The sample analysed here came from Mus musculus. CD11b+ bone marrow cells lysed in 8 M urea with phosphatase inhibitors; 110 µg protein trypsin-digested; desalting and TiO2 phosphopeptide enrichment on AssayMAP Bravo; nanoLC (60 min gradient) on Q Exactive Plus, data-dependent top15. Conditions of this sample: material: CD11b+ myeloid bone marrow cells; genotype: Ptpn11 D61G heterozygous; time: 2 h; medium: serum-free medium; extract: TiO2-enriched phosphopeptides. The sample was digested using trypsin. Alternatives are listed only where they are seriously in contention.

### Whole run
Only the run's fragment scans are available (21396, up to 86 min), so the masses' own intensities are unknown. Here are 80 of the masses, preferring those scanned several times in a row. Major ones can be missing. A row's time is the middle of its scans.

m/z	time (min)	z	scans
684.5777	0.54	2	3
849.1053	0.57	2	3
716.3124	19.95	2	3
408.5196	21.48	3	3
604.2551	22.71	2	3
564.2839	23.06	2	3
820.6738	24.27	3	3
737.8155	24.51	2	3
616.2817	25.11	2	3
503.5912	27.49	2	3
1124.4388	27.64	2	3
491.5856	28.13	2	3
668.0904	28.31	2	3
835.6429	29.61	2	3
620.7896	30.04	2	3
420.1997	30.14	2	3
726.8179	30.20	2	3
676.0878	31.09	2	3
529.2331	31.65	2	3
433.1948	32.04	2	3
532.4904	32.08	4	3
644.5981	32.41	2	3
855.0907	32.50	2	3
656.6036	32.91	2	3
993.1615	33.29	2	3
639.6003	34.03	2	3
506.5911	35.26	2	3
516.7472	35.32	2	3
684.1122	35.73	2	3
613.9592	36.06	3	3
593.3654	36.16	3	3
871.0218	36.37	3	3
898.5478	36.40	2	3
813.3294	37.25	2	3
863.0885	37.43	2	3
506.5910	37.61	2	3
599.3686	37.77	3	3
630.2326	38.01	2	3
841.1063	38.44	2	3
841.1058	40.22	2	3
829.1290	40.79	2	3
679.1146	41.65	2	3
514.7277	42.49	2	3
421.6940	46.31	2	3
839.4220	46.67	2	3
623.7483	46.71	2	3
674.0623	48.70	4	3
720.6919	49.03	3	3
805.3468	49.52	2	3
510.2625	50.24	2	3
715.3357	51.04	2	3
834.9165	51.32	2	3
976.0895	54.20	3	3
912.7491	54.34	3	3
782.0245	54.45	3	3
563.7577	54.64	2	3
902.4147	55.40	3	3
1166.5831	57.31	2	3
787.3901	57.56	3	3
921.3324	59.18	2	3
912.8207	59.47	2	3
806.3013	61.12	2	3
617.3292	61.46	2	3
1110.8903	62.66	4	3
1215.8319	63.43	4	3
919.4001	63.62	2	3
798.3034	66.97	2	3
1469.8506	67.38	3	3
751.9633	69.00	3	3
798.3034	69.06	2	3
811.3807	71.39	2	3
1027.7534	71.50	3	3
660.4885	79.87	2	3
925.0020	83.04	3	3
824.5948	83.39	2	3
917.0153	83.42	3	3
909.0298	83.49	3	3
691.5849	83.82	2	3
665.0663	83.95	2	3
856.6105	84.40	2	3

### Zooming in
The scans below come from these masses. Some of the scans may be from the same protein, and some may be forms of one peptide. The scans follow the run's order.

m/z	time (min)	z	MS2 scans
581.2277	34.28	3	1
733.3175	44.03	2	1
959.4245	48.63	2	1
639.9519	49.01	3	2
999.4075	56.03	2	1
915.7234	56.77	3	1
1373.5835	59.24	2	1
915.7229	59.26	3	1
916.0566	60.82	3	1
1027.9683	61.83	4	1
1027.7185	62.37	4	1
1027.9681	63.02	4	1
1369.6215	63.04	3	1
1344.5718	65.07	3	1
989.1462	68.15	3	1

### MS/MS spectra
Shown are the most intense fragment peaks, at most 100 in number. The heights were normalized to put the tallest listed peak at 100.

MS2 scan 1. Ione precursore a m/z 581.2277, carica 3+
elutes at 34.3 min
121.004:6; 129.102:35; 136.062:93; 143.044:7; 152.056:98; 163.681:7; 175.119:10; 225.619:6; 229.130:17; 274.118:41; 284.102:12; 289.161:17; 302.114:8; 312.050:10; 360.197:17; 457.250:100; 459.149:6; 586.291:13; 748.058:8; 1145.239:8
ID: DWDKES(ph)EGEEPAGGR
Match probability: 90%
Ion assignments:
  175.12 y1
  289.16 y3
  360.20 y4
  457.25 y5
  229.13 y5^2
  586.29 y6
  302.11 b2
  284.10 b2-H2O
  274.12 a2

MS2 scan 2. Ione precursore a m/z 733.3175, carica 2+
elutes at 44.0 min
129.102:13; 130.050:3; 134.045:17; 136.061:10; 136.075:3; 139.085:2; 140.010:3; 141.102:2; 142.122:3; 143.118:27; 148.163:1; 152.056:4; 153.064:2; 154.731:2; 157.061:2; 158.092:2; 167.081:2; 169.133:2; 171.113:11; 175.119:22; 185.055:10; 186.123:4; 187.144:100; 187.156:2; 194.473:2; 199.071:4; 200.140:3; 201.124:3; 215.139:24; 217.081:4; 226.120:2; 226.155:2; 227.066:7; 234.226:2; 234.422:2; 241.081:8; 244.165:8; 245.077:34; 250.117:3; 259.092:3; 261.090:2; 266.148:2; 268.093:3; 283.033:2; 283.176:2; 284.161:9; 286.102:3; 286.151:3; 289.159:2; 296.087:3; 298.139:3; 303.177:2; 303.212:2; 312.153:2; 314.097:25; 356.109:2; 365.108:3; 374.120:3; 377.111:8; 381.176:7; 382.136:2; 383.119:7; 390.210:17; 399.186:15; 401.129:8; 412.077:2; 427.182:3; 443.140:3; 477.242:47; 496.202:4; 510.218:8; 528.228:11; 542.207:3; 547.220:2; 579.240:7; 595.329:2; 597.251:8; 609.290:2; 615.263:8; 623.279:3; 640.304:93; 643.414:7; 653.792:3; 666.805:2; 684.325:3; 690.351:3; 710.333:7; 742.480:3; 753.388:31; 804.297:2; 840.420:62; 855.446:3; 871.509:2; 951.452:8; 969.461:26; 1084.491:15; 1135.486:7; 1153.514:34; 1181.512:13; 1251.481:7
ID: TLS(ph)DESIYSSQR
Match probability: 90%
Ion assignments:
  175.12 y1
  303.18 y2
  390.21 y3
  477.24 y4
  640.30 y5
  753.39 y6
  840.42 y7
  969.46 y8
  1084.49 y9
  1251.48 y10
  215.14 b2
  382.14 b3
  158.09 y1-NH3
  286.15 y2-NH3
  623.28 y5-NH3
  951.45 y8-H2O
  1153.51 y10-H3PO4
  284.16 b3-H3PO4
  399.19 b4-H3PO4
  528.23 b5-H3PO4
  615.26 b6-H3PO4
  187.14 a2
  684.33 precursor-H3PO4^2
  199.07 int ES-H2O
  201.12 int SI
  217.08 int ES
  227.07 int DE-H2O
  245.08 int DE
  283.03 int S(ph)D
  412.08 int S(ph)DE
  136.08 immonium Y

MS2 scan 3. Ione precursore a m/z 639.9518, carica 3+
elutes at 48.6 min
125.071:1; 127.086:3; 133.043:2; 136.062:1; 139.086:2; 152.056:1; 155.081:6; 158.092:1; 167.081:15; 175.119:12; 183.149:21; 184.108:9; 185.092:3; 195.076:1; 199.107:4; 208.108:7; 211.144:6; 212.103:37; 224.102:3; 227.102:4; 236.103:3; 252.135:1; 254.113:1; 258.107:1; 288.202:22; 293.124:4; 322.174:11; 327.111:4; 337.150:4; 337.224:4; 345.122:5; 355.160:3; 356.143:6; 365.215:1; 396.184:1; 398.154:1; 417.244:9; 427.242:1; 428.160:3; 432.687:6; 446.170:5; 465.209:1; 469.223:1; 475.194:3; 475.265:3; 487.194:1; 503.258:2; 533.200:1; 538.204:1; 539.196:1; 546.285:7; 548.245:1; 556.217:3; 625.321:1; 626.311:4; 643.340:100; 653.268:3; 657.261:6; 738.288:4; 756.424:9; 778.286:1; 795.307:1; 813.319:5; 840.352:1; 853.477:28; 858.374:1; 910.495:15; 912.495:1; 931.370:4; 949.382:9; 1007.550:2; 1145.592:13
ID: PNPSC(cam)TSS(ph)PGPLPEEIR
Match probability: 60%
Competing matches: PNPSC(cam)TS(ph)SPGPLPEEIR - 35%
The doubt is over which residue is modified.
Ion assignments for the leading candidate:
  175.12 y1
  288.20 y2
  417.24 y3
  546.29 y4
  643.34 y5
  322.17 y5^2
  756.42 y6
  853.48 y7
  427.24 y7^2
  910.50 y8
  1007.55 y9
  212.10 b2
  396.18 b4
  556.22 b5
  657.26 b6
  158.09 y1-NH3
  626.31 y5-NH3
  195.08 b2-NH3
  538.20 b5-H2O
  539.20 b5-NH3
  813.32 b8-H3PO4
  184.11 a2
  127.09 int PG-CO
  155.08 int PG
  167.08 int PS-H2O
  183.15 int PL-CO
  185.09 int PS
  199.11 int PE-CO
  211.14 int PL
  227.10 int PE
  252.14 int PGP
  327.11 int PSC(cam)-H2O
  345.12 int PSC(cam)
  356.14 int PEE
  365.22 int PGPL
  446.17 int PSC(cam)T
  533.20 int PSC(cam)TS
  133.04 immonium C(cam)

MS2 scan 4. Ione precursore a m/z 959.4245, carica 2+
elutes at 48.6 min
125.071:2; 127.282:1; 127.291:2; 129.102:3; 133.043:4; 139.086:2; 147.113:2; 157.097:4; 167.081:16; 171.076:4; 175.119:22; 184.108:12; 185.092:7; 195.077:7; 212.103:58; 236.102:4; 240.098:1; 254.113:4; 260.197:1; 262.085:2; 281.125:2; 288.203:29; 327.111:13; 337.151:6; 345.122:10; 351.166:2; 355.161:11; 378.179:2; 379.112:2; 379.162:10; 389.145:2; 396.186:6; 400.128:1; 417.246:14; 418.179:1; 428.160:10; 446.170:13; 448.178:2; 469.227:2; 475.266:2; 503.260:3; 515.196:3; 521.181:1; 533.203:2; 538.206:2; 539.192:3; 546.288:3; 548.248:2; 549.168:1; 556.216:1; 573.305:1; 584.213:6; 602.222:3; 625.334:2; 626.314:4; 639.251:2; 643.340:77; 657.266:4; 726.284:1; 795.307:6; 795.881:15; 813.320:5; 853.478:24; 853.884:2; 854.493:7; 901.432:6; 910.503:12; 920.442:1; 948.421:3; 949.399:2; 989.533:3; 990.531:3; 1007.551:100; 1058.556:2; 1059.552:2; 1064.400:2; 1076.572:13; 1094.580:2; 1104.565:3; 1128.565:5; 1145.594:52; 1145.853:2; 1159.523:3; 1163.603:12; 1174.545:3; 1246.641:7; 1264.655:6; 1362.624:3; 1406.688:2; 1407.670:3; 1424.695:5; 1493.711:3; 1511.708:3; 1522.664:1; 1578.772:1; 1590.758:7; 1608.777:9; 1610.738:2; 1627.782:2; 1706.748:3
ID: PNPSC(cam)TSS(ph)PGPLPEEIR
Match probability: 95%
Ion assignments:
  175.12 y1
  288.20 y2
  417.25 y3
  546.29 y4
  643.34 y5
  853.48 y7
  910.50 y8
  1007.55 y9
  1174.55 y10
  1362.62 y12
  1522.66 y13
  1706.75 y15
  853.88 y15^2
  212.10 b2
  396.19 b4
  556.22 b5
  657.27 b6
  625.33 y5-H2O
  626.31 y5-NH3
  989.53 y9-H2O
  990.53 y9-NH3
  1076.57 y10-H3PO4
  1163.60 y11-H3PO4
  1264.66 y12-H3PO4
  1424.70 y13-H3PO4
  1511.71 y14-H3PO4
  1608.78 y15-H3PO4
  195.08 b2-NH3
  378.18 b4-H2O
  379.16 b4-NH3
  538.21 b5-H2O
  539.19 b5-NH3
  639.25 b6-H2O
  726.28 b7-H2O
  813.32 b8-H3PO4
  184.11 a2
  157.10 int PS-CO
  167.08 int PS-H2O
  185.09 int PS
  262.09 int C(cam)T
  327.11 int PSC(cam)-H2O
  345.12 int PSC(cam)
  446.17 int PSC(cam)T
  469.23 int LPEE
  533.20 int PSC(cam)TS
  133.04 immonium C(cam)

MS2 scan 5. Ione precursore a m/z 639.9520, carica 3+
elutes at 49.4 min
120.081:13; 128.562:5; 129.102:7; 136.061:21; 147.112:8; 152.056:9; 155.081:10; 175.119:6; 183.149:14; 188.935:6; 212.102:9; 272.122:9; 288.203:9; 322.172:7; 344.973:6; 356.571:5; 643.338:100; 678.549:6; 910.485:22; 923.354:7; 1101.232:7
Same neutral mass as scan 4, in a different charge state. Recurring here: that scan's b2, y1, y2, y5 and y8.
ID: PNPSC(cam)TSS(ph)PGPLPEEIR
Match probability: 50%
Competing matches: PNPSC(cam)TS(ph)SPGPLPEEIR - 15%; PNPS(ph)C(cam)TSSPGPLPEEIR - 15%
The doubt is over which residue is modified.
Ion assignments for the leading candidate:
  175.12 y1
  288.20 y2
  643.34 y5
  322.17 y5^2
  910.49 y8
  212.10 b2
  155.08 int PG

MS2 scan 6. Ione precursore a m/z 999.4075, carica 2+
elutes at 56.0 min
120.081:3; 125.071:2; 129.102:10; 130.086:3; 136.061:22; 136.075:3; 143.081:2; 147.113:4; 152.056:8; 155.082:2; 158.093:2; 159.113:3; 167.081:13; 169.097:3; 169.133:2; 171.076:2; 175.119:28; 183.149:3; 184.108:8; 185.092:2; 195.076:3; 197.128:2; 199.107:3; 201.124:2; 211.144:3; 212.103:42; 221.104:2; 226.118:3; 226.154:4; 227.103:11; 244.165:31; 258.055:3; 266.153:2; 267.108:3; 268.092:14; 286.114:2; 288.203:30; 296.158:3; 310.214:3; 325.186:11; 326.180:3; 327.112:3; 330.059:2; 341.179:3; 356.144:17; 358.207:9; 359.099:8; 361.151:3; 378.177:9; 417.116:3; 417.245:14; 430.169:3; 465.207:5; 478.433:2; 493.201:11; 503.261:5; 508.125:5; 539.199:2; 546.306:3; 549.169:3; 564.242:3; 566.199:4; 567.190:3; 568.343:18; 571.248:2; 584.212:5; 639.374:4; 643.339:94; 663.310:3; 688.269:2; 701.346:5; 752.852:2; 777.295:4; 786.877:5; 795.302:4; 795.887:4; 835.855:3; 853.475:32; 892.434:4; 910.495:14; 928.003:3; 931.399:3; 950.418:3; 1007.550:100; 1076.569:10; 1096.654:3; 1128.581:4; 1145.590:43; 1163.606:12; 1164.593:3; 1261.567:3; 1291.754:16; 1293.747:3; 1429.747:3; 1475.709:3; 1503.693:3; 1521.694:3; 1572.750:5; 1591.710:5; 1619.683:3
Against scan 4, this peptide measures about 79.97 Da heavier. The peaks in common include that scan's b2, y1, y2, y3, y5, y7, y8 and y9.
ID: PNPS(ph)C(cam)TSS(ph)PGPLPEEIR
Match probability: 75%
Competing matches: PNPSC(cam)T(ph)SS(ph)PGPLPEEIR - 15%; PNPS(ph)C(cam)TS(ph)SPGPLPEEIR - 5%
The doubt is over which residue is modified.
Ion assignments for the leading candidate:
  175.12 y1
  288.20 y2
  417.25 y3
  643.34 y5
  853.48 y7
  910.50 y8
  1007.55 y9
  212.10 b2
  158.09 y1-NH3
  1076.57 y10-H3PO4
  1163.61 y11-H3PO4
  195.08 b2-NH3
  378.18 b4-H3PO4
  184.11 a2
  950.42 precursor-H3PO4^2
  155.08 int PG
  183.15 int PL-CO
  199.11 int PE-CO
  211.14 int PL
  227.10 int PE
  356.14 int PEE

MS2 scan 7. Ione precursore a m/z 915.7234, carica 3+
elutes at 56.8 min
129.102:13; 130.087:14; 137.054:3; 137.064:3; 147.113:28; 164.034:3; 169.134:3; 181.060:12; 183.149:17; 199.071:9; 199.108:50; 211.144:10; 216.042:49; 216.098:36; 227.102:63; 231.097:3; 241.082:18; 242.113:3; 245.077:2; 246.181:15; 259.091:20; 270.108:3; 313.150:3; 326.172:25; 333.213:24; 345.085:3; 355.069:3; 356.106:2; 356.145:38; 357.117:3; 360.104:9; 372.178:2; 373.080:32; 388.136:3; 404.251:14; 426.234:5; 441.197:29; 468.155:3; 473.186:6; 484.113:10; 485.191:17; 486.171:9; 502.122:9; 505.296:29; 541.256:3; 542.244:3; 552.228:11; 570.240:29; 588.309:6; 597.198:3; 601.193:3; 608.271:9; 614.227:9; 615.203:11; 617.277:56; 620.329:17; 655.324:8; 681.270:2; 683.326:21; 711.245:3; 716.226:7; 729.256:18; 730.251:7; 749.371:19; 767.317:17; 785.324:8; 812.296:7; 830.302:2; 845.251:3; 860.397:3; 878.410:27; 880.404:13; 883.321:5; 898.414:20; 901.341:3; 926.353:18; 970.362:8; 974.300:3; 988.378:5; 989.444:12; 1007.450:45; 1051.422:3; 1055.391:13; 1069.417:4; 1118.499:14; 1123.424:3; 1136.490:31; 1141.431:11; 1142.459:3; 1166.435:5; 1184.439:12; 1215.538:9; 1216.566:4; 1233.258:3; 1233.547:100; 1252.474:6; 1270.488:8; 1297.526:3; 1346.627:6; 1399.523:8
ID: SQPIDDEIY(ph)EELPEEEEDTASVK
Match probability: 99%
Ion assignments:
  147.11 y1
  246.18 y2
  333.21 y3
  404.25 y4
  505.30 y5
  620.33 y6
  749.37 y7
  878.41 y8
  1007.45 y9
  1136.49 y10
  1233.55 y11
  617.28 y11^2
  1346.63 y12
  216.10 b2
  313.15 b3
  426.23 b4
  541.26 b5
  785.32 b7
  898.41 b8
  1270.49 b10
  1399.52 b11
  129.10 y1-H2O
  130.09 y1-NH3
  860.40 y8-H2O
  989.44 y9-H2O
  1215.54 y11-H2O
  608.27 y11-H2O^2
  199.07 b2-NH3
  767.32 b7-H2O
  880.40 b8-H2O
  1123.42 b9-H2O
  1252.47 b10-H2O
  183.15 int PI-CO
  199.11 int PE-CO
  211.14 int PI
  227.10 int PE
  231.10 int EE-CO
  241.08 int EE-H2O
  245.08 int DE
  259.09 int EE
  326.17 int PID
  345.09 int Y(ph)E-CO
  355.07 int Y(ph)E-H2O
  356.15 int PEE
  360.10 int DDE
  372.18 int EEL
  373.08 int Y(ph)E
  388.14 int EEE
  441.20 int PIDD
  473.19 int IDDE
  484.11 int Y(ph)EE-H2O
  502.12 int Y(ph)EE
  570.24 int PIDDE
  601.19 int DEIY(ph)
  614.23 int PEEEE
  615.20 int EIY(ph)E
  683.33 int PIDDEI
  729.26 int PEEEED
  216.04 immonium Y(ph)

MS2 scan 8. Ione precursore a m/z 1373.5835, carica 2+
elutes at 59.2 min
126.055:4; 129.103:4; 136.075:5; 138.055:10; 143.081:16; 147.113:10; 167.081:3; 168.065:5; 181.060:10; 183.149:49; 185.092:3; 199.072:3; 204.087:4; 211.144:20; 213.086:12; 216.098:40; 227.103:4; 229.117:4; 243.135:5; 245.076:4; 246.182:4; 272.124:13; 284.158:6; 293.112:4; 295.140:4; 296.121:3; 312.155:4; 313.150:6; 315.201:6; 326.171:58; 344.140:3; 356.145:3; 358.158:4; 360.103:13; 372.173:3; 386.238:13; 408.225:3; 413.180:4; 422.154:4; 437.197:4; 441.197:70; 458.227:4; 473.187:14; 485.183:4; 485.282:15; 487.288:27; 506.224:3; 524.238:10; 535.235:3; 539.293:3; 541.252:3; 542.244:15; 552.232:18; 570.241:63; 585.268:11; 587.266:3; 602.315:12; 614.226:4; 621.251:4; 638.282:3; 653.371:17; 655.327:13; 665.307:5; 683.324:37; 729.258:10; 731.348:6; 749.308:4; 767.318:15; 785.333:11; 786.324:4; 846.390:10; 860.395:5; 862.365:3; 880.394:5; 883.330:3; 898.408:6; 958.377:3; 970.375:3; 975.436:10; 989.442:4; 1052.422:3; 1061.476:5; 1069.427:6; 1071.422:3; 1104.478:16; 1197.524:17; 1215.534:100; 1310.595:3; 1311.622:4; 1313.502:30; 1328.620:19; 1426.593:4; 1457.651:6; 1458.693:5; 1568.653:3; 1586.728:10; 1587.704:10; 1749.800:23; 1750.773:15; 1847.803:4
ID: SQPIDDEIYEELPEEEEDTAS(ph)VK via the M+1 peak
Match probability: 99%
Ion assignments:
  147.11 y1
  246.18 y2
  413.18 y3
  585.27 y5
  958.38 y8
  1313.50 y11
  1426.59 y12
  216.10 b2
  313.15 b3
  541.25 b5
  785.33 b7
  898.41 b8
  1061.48 b9
  129.10 y1-H2O
  315.20 y3-H3PO4
  386.24 y4-H3PO4
  487.29 y5-H3PO4
  602.32 y6-H3PO4
  731.35 y7-H3PO4
  860.40 y8-H3PO4
  989.44 y9-H3PO4
  1215.53 y11-H3PO4
  1328.62 y12-H3PO4
  1457.65 y13-H3PO4
  1586.73 y14-H3PO4
  199.07 b2-NH3
  295.14 b3-H2O
  296.12 b3-NH3
  408.23 b4-H2O
  524.24 b5-NH3
  638.28 b6-H2O
  767.32 b7-H2O
  880.39 b8-H2O
  326.17 int PID
  356.15 int PEE
  358.16 int DEI
  360.10 int DDE
  372.17 int EEL
  422.15 int YEE
  441.20 int PIDD
  473.19 int IDDE
  485.18 int PEEE
  535.24 int EIYE
  570.24 int PIDDE
  614.23 int PEEEE
  683.32 int PIDDEI
  729.26 int PEEEED
  136.08 immonium Y

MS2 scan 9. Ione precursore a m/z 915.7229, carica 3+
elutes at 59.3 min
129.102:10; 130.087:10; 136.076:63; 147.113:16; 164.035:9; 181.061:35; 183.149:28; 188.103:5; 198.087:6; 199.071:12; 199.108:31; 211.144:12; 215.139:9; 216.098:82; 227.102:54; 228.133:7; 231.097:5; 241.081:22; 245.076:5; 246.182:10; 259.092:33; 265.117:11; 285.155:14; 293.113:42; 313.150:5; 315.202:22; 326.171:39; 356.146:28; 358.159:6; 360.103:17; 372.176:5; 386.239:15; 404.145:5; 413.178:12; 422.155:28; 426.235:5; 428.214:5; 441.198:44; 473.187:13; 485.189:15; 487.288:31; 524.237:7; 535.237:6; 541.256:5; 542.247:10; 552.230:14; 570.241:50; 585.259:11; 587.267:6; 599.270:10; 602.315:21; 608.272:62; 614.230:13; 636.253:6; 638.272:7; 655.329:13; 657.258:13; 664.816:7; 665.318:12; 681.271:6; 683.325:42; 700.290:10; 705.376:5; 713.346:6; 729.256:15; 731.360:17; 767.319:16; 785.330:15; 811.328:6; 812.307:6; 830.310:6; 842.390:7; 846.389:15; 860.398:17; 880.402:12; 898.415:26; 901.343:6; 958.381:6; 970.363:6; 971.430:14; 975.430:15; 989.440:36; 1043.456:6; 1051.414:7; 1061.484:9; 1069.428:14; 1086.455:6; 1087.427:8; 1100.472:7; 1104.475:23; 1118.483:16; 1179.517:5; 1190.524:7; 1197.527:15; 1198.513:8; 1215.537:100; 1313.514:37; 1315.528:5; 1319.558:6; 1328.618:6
Same precursor as scan 7, but 2 min later. A modification may sit on another residue here, which would move the fragments between the two sites. Recurring here: that scan's b2, b3, b4, b5, b7, b8, y1 and y2.
ID: SQPIDDEIYEELPEEEEDTAS(ph)VK
Match probability: 99%
Ion assignments:
  147.11 y1
  246.18 y2
  413.18 y3
  585.26 y5
  700.29 y6
  958.38 y8
  1087.43 y9
  1313.51 y11
  657.26 y11^2
  216.10 b2
  313.15 b3
  426.24 b4
  541.26 b5
  785.33 b7
  898.42 b8
  1061.48 b9
  1190.52 b10
  1319.56 b11
  129.10 y1-H2O
  130.09 y1-NH3
  315.20 y3-H3PO4
  386.24 y4-H3PO4
  487.29 y5-H3PO4
  602.32 y6-H3PO4
  731.36 y7-H3PO4
  811.33 y7-H2O
  812.31 y7-NH3
  860.40 y8-H3PO4
  989.44 y9-H3PO4
  1118.48 y10-H3PO4
  1215.54 y11-H3PO4
  608.27 y11-H3PO4^2
  1328.62 y12-H3PO4
  664.82 y12-H3PO4^2
  198.09 b2-H2O
  199.07 b2-NH3
  524.24 b5-NH3
  638.27 b6-H2O
  767.32 b7-H2O
  880.40 b8-H2O
  1043.46 b9-H2O
  188.10 a2
  285.16 a3
  183.15 int PI-CO
  199.11 int PE-CO
  211.14 int PI
  227.10 int PE
  231.10 int EE-CO
  241.08 int EE-H2O
  245.08 int DE
  259.09 int EE
  265.12 int YE-CO
  293.11 int YE
  326.17 int PID
  356.15 int PEE
  358.16 int DEI
  360.10 int DDE
  372.18 int EEL
  404.15 int YEE-H2O
  422.16 int YEE
  441.20 int PIDD
  473.19 int IDDE
  485.19 int PEEE
  535.24 int EIYE
  570.24 int PIDDE
  614.23 int PEEEE
  683.33 int PIDDEI
  729.26 int PEEEED
  136.08 immonium Y

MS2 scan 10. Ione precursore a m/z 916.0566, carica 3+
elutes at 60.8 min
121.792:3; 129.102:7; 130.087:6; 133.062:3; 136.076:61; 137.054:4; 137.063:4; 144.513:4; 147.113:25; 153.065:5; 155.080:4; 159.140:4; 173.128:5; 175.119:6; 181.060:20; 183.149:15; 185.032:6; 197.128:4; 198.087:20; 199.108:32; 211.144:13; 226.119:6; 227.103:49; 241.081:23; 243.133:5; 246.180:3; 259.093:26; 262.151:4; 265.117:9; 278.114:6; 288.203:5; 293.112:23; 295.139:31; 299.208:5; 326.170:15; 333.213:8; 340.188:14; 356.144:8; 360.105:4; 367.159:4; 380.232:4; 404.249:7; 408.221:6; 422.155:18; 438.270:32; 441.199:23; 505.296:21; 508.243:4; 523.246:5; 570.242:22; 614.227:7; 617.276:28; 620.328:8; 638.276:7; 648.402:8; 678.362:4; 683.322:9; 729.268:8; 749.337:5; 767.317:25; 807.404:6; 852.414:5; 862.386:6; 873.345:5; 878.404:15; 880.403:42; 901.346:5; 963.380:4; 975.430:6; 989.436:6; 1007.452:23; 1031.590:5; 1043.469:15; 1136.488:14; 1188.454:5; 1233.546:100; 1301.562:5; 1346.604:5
ID: S(ph)QPIDDEIYEELPEEEEDTASVK via the M+1 peak
Match probability: 99%
Ion assignments:
  147.11 y1
  246.18 y2
  333.21 y3
  404.25 y4
  505.30 y5
  620.33 y6
  878.40 y8
  1007.45 y9
  1136.49 y10
  1233.55 y11
  617.28 y11^2
  129.10 y1-H2O
  130.09 y1-NH3
  989.44 y9-H2O
  198.09 b2-H3PO4
  295.14 b3-H3PO4
  408.22 b4-H3PO4
  523.25 b5-H3PO4
  638.28 b6-H3PO4
  767.32 b7-H3PO4
  880.40 b8-H3PO4
  1043.47 b9-H3PO4
  1301.56 b11-H3PO4
  183.15 int PI-CO
  199.11 int PE-CO
  211.14 int PI
  226.12 int QP
  227.10 int PE
  241.08 int EE-H2O
  243.13 int EI
  259.09 int EE
  265.12 int YE-CO
  293.11 int YE
  326.17 int PID
  340.19 int ELP
  356.14 int PEE
  360.11 int DDE
  422.16 int YEE
  441.20 int PIDD
  570.24 int PIDDE
  614.23 int PEEEE
  683.32 int PIDDEI
  136.08 immonium Y

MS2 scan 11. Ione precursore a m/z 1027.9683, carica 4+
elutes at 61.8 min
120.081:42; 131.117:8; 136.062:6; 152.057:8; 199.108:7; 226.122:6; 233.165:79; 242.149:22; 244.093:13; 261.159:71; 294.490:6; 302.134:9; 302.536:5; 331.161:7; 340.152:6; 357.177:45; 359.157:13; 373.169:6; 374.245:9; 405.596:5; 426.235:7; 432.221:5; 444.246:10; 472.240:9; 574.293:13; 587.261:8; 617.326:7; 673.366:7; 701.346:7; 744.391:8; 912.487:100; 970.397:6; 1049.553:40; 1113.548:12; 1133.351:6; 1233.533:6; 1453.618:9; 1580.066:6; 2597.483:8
ID: FILQDLGSDVIPEDDEERGELY(ph)DDVDHPAAVSSPQR via the M+2 peak
Match probability: 60%
Competing matches: FILQDLGS(ph)DVIPEDDEERGELYDDVDHPAAVSSPQR via the M+2 peak - 30%
The doubt is over which residue is modified.
Ion assignments for the leading candidate:
  574.29 y5
  673.37 y6
  744.39 y7
  912.49 y9
  1049.55 y10
  1453.62 y25^2
  261.16 b2
  374.25 b3
  617.33 b5
  233.17 a2
  242.15 int LQ
  244.09 int QD
  302.13 int SDV
  357.18 int LQD
  359.16 int GSDV
  373.17 int DLGS
  426.24 int PAAVS
  120.08 immonium F

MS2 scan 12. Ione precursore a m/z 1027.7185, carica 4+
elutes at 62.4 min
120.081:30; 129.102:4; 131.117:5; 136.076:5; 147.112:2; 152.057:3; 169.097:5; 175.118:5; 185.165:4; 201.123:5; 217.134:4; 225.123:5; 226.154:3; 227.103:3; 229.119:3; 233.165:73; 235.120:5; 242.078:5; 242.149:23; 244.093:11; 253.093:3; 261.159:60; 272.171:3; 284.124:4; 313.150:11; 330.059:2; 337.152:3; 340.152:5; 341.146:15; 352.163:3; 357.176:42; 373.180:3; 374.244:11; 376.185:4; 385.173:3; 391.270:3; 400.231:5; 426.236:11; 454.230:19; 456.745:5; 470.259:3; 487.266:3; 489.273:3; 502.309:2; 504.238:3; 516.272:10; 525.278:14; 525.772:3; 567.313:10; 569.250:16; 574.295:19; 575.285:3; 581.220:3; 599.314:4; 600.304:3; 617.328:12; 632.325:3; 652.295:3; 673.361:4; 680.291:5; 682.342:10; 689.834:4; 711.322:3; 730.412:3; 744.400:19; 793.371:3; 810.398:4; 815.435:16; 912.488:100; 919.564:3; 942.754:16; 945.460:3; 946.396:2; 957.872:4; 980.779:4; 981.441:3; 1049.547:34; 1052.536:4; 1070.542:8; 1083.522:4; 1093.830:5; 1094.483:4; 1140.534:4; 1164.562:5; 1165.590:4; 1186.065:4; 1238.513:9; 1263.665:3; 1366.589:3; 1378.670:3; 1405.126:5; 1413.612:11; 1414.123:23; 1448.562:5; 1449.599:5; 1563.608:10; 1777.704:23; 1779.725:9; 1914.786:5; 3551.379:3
ID: FILQDLGS(ph)DVIPEDDEERGELYDDVDHPAAVSSPQR via the M+1 peak
Match probability: 80%
Competing matches: FILQDLGSDVIPEDDEERGELY(ph)DDVDHPAAVSSPQR via the M+1 peak - 15%
The doubt is over which residue is modified.
Ion assignments for the leading candidate:
  175.12 y1
  400.23 y3
  487.27 y4
  574.30 y5
  673.36 y6
  744.40 y7
  815.44 y8
  912.49 y9
  456.75 y9^2
  1049.55 y10
  525.28 y10^2
  1164.56 y11
  632.33 y12^2
  689.83 y13^2
  1413.61 y25^2
  942.75 y25^3
  261.16 b2
  374.24 b3
  502.31 b4
  617.33 b5
  730.41 b6
  1378.67 b12
  516.27 y10-H2O^2
  1405.13 y25-NH3^2
  599.31 b5-H2O
  600.30 b5-NH3
  1070.54 b10-H3PO4
  233.17 a2
  169.10 int PA
  201.12 int DL-CO
  227.10 int PE
  229.12 int DL
  235.12 int HP
  242.15 int LQ
  244.09 int QD
  253.09 int DH
  313.15 int SPQ
  352.16 int VDH
  357.18 int LQD
  426.24 int PAAVS
  470.26 int ILQD
  120.08 immonium F
  136.08 immonium Y
  1414.12 y25^2 isotope

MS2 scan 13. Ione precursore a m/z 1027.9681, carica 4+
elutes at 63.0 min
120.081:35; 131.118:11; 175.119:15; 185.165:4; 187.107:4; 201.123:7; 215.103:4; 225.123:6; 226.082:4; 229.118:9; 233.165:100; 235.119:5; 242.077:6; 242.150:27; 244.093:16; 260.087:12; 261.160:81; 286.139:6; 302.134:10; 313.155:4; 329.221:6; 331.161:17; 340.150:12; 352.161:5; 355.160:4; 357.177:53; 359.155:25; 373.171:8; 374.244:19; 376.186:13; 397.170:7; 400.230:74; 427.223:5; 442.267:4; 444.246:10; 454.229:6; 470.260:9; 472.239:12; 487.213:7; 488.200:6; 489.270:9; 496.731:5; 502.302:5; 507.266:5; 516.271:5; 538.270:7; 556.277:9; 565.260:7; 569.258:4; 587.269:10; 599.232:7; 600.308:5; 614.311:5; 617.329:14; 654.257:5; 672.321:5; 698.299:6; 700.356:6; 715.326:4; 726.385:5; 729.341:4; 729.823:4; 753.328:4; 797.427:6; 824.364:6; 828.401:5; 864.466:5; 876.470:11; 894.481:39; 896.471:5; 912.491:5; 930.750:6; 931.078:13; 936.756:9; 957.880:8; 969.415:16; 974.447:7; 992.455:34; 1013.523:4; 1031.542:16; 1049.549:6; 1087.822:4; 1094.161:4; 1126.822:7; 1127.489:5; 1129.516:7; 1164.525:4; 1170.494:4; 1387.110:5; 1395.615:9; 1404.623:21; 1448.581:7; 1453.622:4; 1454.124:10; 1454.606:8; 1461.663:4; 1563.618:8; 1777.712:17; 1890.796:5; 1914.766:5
ID: FILQDLGSDVIPEDDEERGELYDDVDHPAAVSS(ph)PQR via the M+2 peak
Match probability: 70%
Competing matches: FILQDLGSDVIPEDDEERGELYDDVDHPAAVS(ph)SPQR via the M+2 peak - 20%
The doubt is over which residue is modified.
Ion assignments for the leading candidate:
  175.12 y1
  400.23 y3
  654.26 y5
  753.33 y6
  824.36 y7
  992.46 y9
  496.73 y9^2
  1129.52 y10
  565.26 y10^2
  729.82 y13^2
  969.42 y25^3
  261.16 b2
  374.24 b3
  502.30 b4
  617.33 b5
  726.39 y7-H3PO4
  797.43 y8-H3PO4
  894.48 y9-H3PO4
  974.45 y9-H2O
  1031.54 y10-H3PO4
  516.27 y10-H3PO4^2
  1404.62 y25-H3PO4^2
  600.31 b5-NH3
  233.17 a2
  187.11 int VS
  201.12 int DL-CO
  215.10 int DV
  229.12 int DL
  235.12 int HP
  242.08 int GSD-H2O
  242.15 int LQ
  244.09 int QD
  260.09 int GSD
  286.14 int DLG
  302.13 int SDV
  352.16 int VDH
  357.18 int LQD
  359.16 int GSDV
  373.17 int DLGS
  470.26 int ILQD
  120.08 immonium F

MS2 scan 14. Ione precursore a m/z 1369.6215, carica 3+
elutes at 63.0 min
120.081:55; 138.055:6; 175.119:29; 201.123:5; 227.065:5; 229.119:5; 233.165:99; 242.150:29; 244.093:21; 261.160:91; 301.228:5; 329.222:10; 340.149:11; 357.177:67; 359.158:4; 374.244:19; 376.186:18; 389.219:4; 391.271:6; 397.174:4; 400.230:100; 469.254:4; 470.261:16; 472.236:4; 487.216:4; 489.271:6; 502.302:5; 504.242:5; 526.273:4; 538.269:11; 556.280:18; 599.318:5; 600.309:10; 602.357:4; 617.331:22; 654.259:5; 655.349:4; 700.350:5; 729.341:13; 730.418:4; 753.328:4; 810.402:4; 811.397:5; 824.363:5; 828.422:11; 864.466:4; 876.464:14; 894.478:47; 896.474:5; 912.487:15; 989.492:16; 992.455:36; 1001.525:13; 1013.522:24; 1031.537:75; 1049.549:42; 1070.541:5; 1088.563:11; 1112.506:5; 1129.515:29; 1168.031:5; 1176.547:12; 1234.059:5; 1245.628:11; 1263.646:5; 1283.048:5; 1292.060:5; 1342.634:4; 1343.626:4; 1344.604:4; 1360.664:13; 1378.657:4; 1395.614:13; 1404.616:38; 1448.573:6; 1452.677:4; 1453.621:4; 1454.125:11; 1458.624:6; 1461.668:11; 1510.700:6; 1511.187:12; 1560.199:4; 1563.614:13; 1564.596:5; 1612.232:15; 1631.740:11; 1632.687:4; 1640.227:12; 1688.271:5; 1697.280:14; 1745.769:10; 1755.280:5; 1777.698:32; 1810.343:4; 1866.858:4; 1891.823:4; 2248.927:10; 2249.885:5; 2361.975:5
ID: FILQDLGSDVIPEDDEERGELYDDVDHPAAVSS(ph)PQR
Match probability: 95%
Ion assignments:
  175.12 y1
  400.23 y3
  654.26 y5
  753.33 y6
  824.36 y7
  992.46 y9
  1129.52 y10
  1458.62 y13
  1283.05 y22^2
  1453.62 y25^2
  1745.77 y31^2
  261.16 b2
  374.24 b3
  502.30 b4
  617.33 b5
  730.42 b6
  989.49 b9
  1088.56 b10
  469.25 y4-H3PO4
  556.28 y5-H3PO4
  655.35 y6-H3PO4
  894.48 y9-H3PO4
  1031.54 y10-H3PO4
  1245.63 y12-H3PO4
  1360.66 y13-H3PO4
  1176.55 y21-H3PO4^2
  1234.06 y22-H3PO4^2
  1404.62 y25-H3PO4^2
  1510.70 y27-H3PO4^2
  1640.23 y30-H3PO4^2
  599.32 b5-H2O
  600.31 b5-NH3
  1070.54 b10-H2O
  233.17 a2
  201.12 int DL-CO
  229.12 int DL
  242.15 int LQ
  244.09 int QD
  357.18 int LQD
  359.16 int GSDV
  470.26 int ILQD
  120.08 immonium F
  1454.13 y25^2 isotope

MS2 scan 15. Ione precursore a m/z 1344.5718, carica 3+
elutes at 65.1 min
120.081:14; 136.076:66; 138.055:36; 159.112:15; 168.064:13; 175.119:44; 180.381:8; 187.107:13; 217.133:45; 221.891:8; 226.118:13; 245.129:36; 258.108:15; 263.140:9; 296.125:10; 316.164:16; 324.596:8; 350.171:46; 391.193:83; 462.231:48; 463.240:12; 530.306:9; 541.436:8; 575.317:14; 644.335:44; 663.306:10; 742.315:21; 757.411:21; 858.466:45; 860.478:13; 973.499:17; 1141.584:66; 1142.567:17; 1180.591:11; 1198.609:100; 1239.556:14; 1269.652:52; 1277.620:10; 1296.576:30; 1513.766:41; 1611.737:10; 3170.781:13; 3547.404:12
ID: SVYLQEFQDKGDAEDGDEYDDPFAGPADTIS(ph)LASER via the M+1 peak
Match probability: 90%
Ion assignments:
  175.12 y1
  391.19 y3
  462.23 y4
  575.32 y5
  742.32 y6
  1239.56 y11
  1296.58 y12
  1611.74 y15
  187.11 b2
  350.17 b3
  644.34 y6-H3PO4
  757.41 y7-H3PO4
  858.47 y8-H3PO4
  973.50 y9-H3PO4
  1141.58 y11-H3PO4
  1198.61 y12-H3PO4
  1269.65 y13-H3PO4
  1513.77 y15-H3PO4
  1277.62 b11-H2O
  159.11 a2
  217.13 int PF-CO
  226.12 int AGP
  245.13 int PF
  258.11 int QE
  263.14 int VY
  316.16 int PFA
  120.08 immonium F
  136.08 immonium Y

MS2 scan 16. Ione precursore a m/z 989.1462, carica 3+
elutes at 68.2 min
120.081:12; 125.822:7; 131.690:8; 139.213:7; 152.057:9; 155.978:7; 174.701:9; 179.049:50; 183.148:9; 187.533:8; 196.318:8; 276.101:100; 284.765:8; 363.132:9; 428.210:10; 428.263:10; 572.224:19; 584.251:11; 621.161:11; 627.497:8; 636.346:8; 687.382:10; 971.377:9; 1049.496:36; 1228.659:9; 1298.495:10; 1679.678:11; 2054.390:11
ID: unidentified

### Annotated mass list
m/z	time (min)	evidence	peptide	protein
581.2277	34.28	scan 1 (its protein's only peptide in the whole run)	DWDKES(ph)EGEEPAGGR	Rrp15 (rests on one peptide)
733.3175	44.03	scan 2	TLS(ph)DESIYSSQR	Sipa1l1
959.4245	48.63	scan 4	PNPSC(cam)TSS(ph)PGPLPEEIR	Skap2
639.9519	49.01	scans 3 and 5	PNPSC(cam)TSS(ph)PGPLPEEIR (site uncertain)	Skap2
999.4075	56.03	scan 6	PNPS(ph)C(cam)TSS(ph)PGPLPEEIR (site uncertain)	Skap2
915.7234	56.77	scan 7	SQPIDDEIY(ph)EELPEEEEDTASVK	Skap2
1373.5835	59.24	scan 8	SQPIDDEIYEELPEEEEDTAS(ph)VK via the M+1 peak	Skap2
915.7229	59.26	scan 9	SQPIDDEIYEELPEEEEDTAS(ph)VK	Skap2
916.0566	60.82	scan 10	S(ph)QPIDDEIYEELPEEEEDTASVK via the M+1 peak	Skap2
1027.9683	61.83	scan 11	FILQDLGSDVIPEDDEERGELY(ph)DDVDHPAAVSSPQR via the M+2 peak (site uncertain)	Skap2
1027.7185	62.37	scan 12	FILQDLGS(ph)DVIPEDDEERGELYDDVDHPAAVSSPQR via the M+1 peak (site uncertain)	Skap2
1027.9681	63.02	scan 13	FILQDLGSDVIPEDDEERGELYDDVDHPAAVSS(ph)PQR via the M+2 peak (site uncertain)	Skap2
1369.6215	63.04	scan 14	FILQDLGSDVIPEDDEERGELYDDVDHPAAVSS(ph)PQR	Skap2
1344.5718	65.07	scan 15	SVYLQEFQDKGDAEDGDEYDDPFAGPADTIS(ph)LASER via the M+1 peak	Skap2
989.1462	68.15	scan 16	unknown	-

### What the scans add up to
- Scans 3, 4, 5, 6, 7, 8, 9, 10, 11, 12, 13, 14 and 15: 4 peptides of Src kinase-associated phosphoprotein 2 (Skap2, Q3UND0). These scans cover residues 2-18, 57-92 and 216-274 of its 358 residues.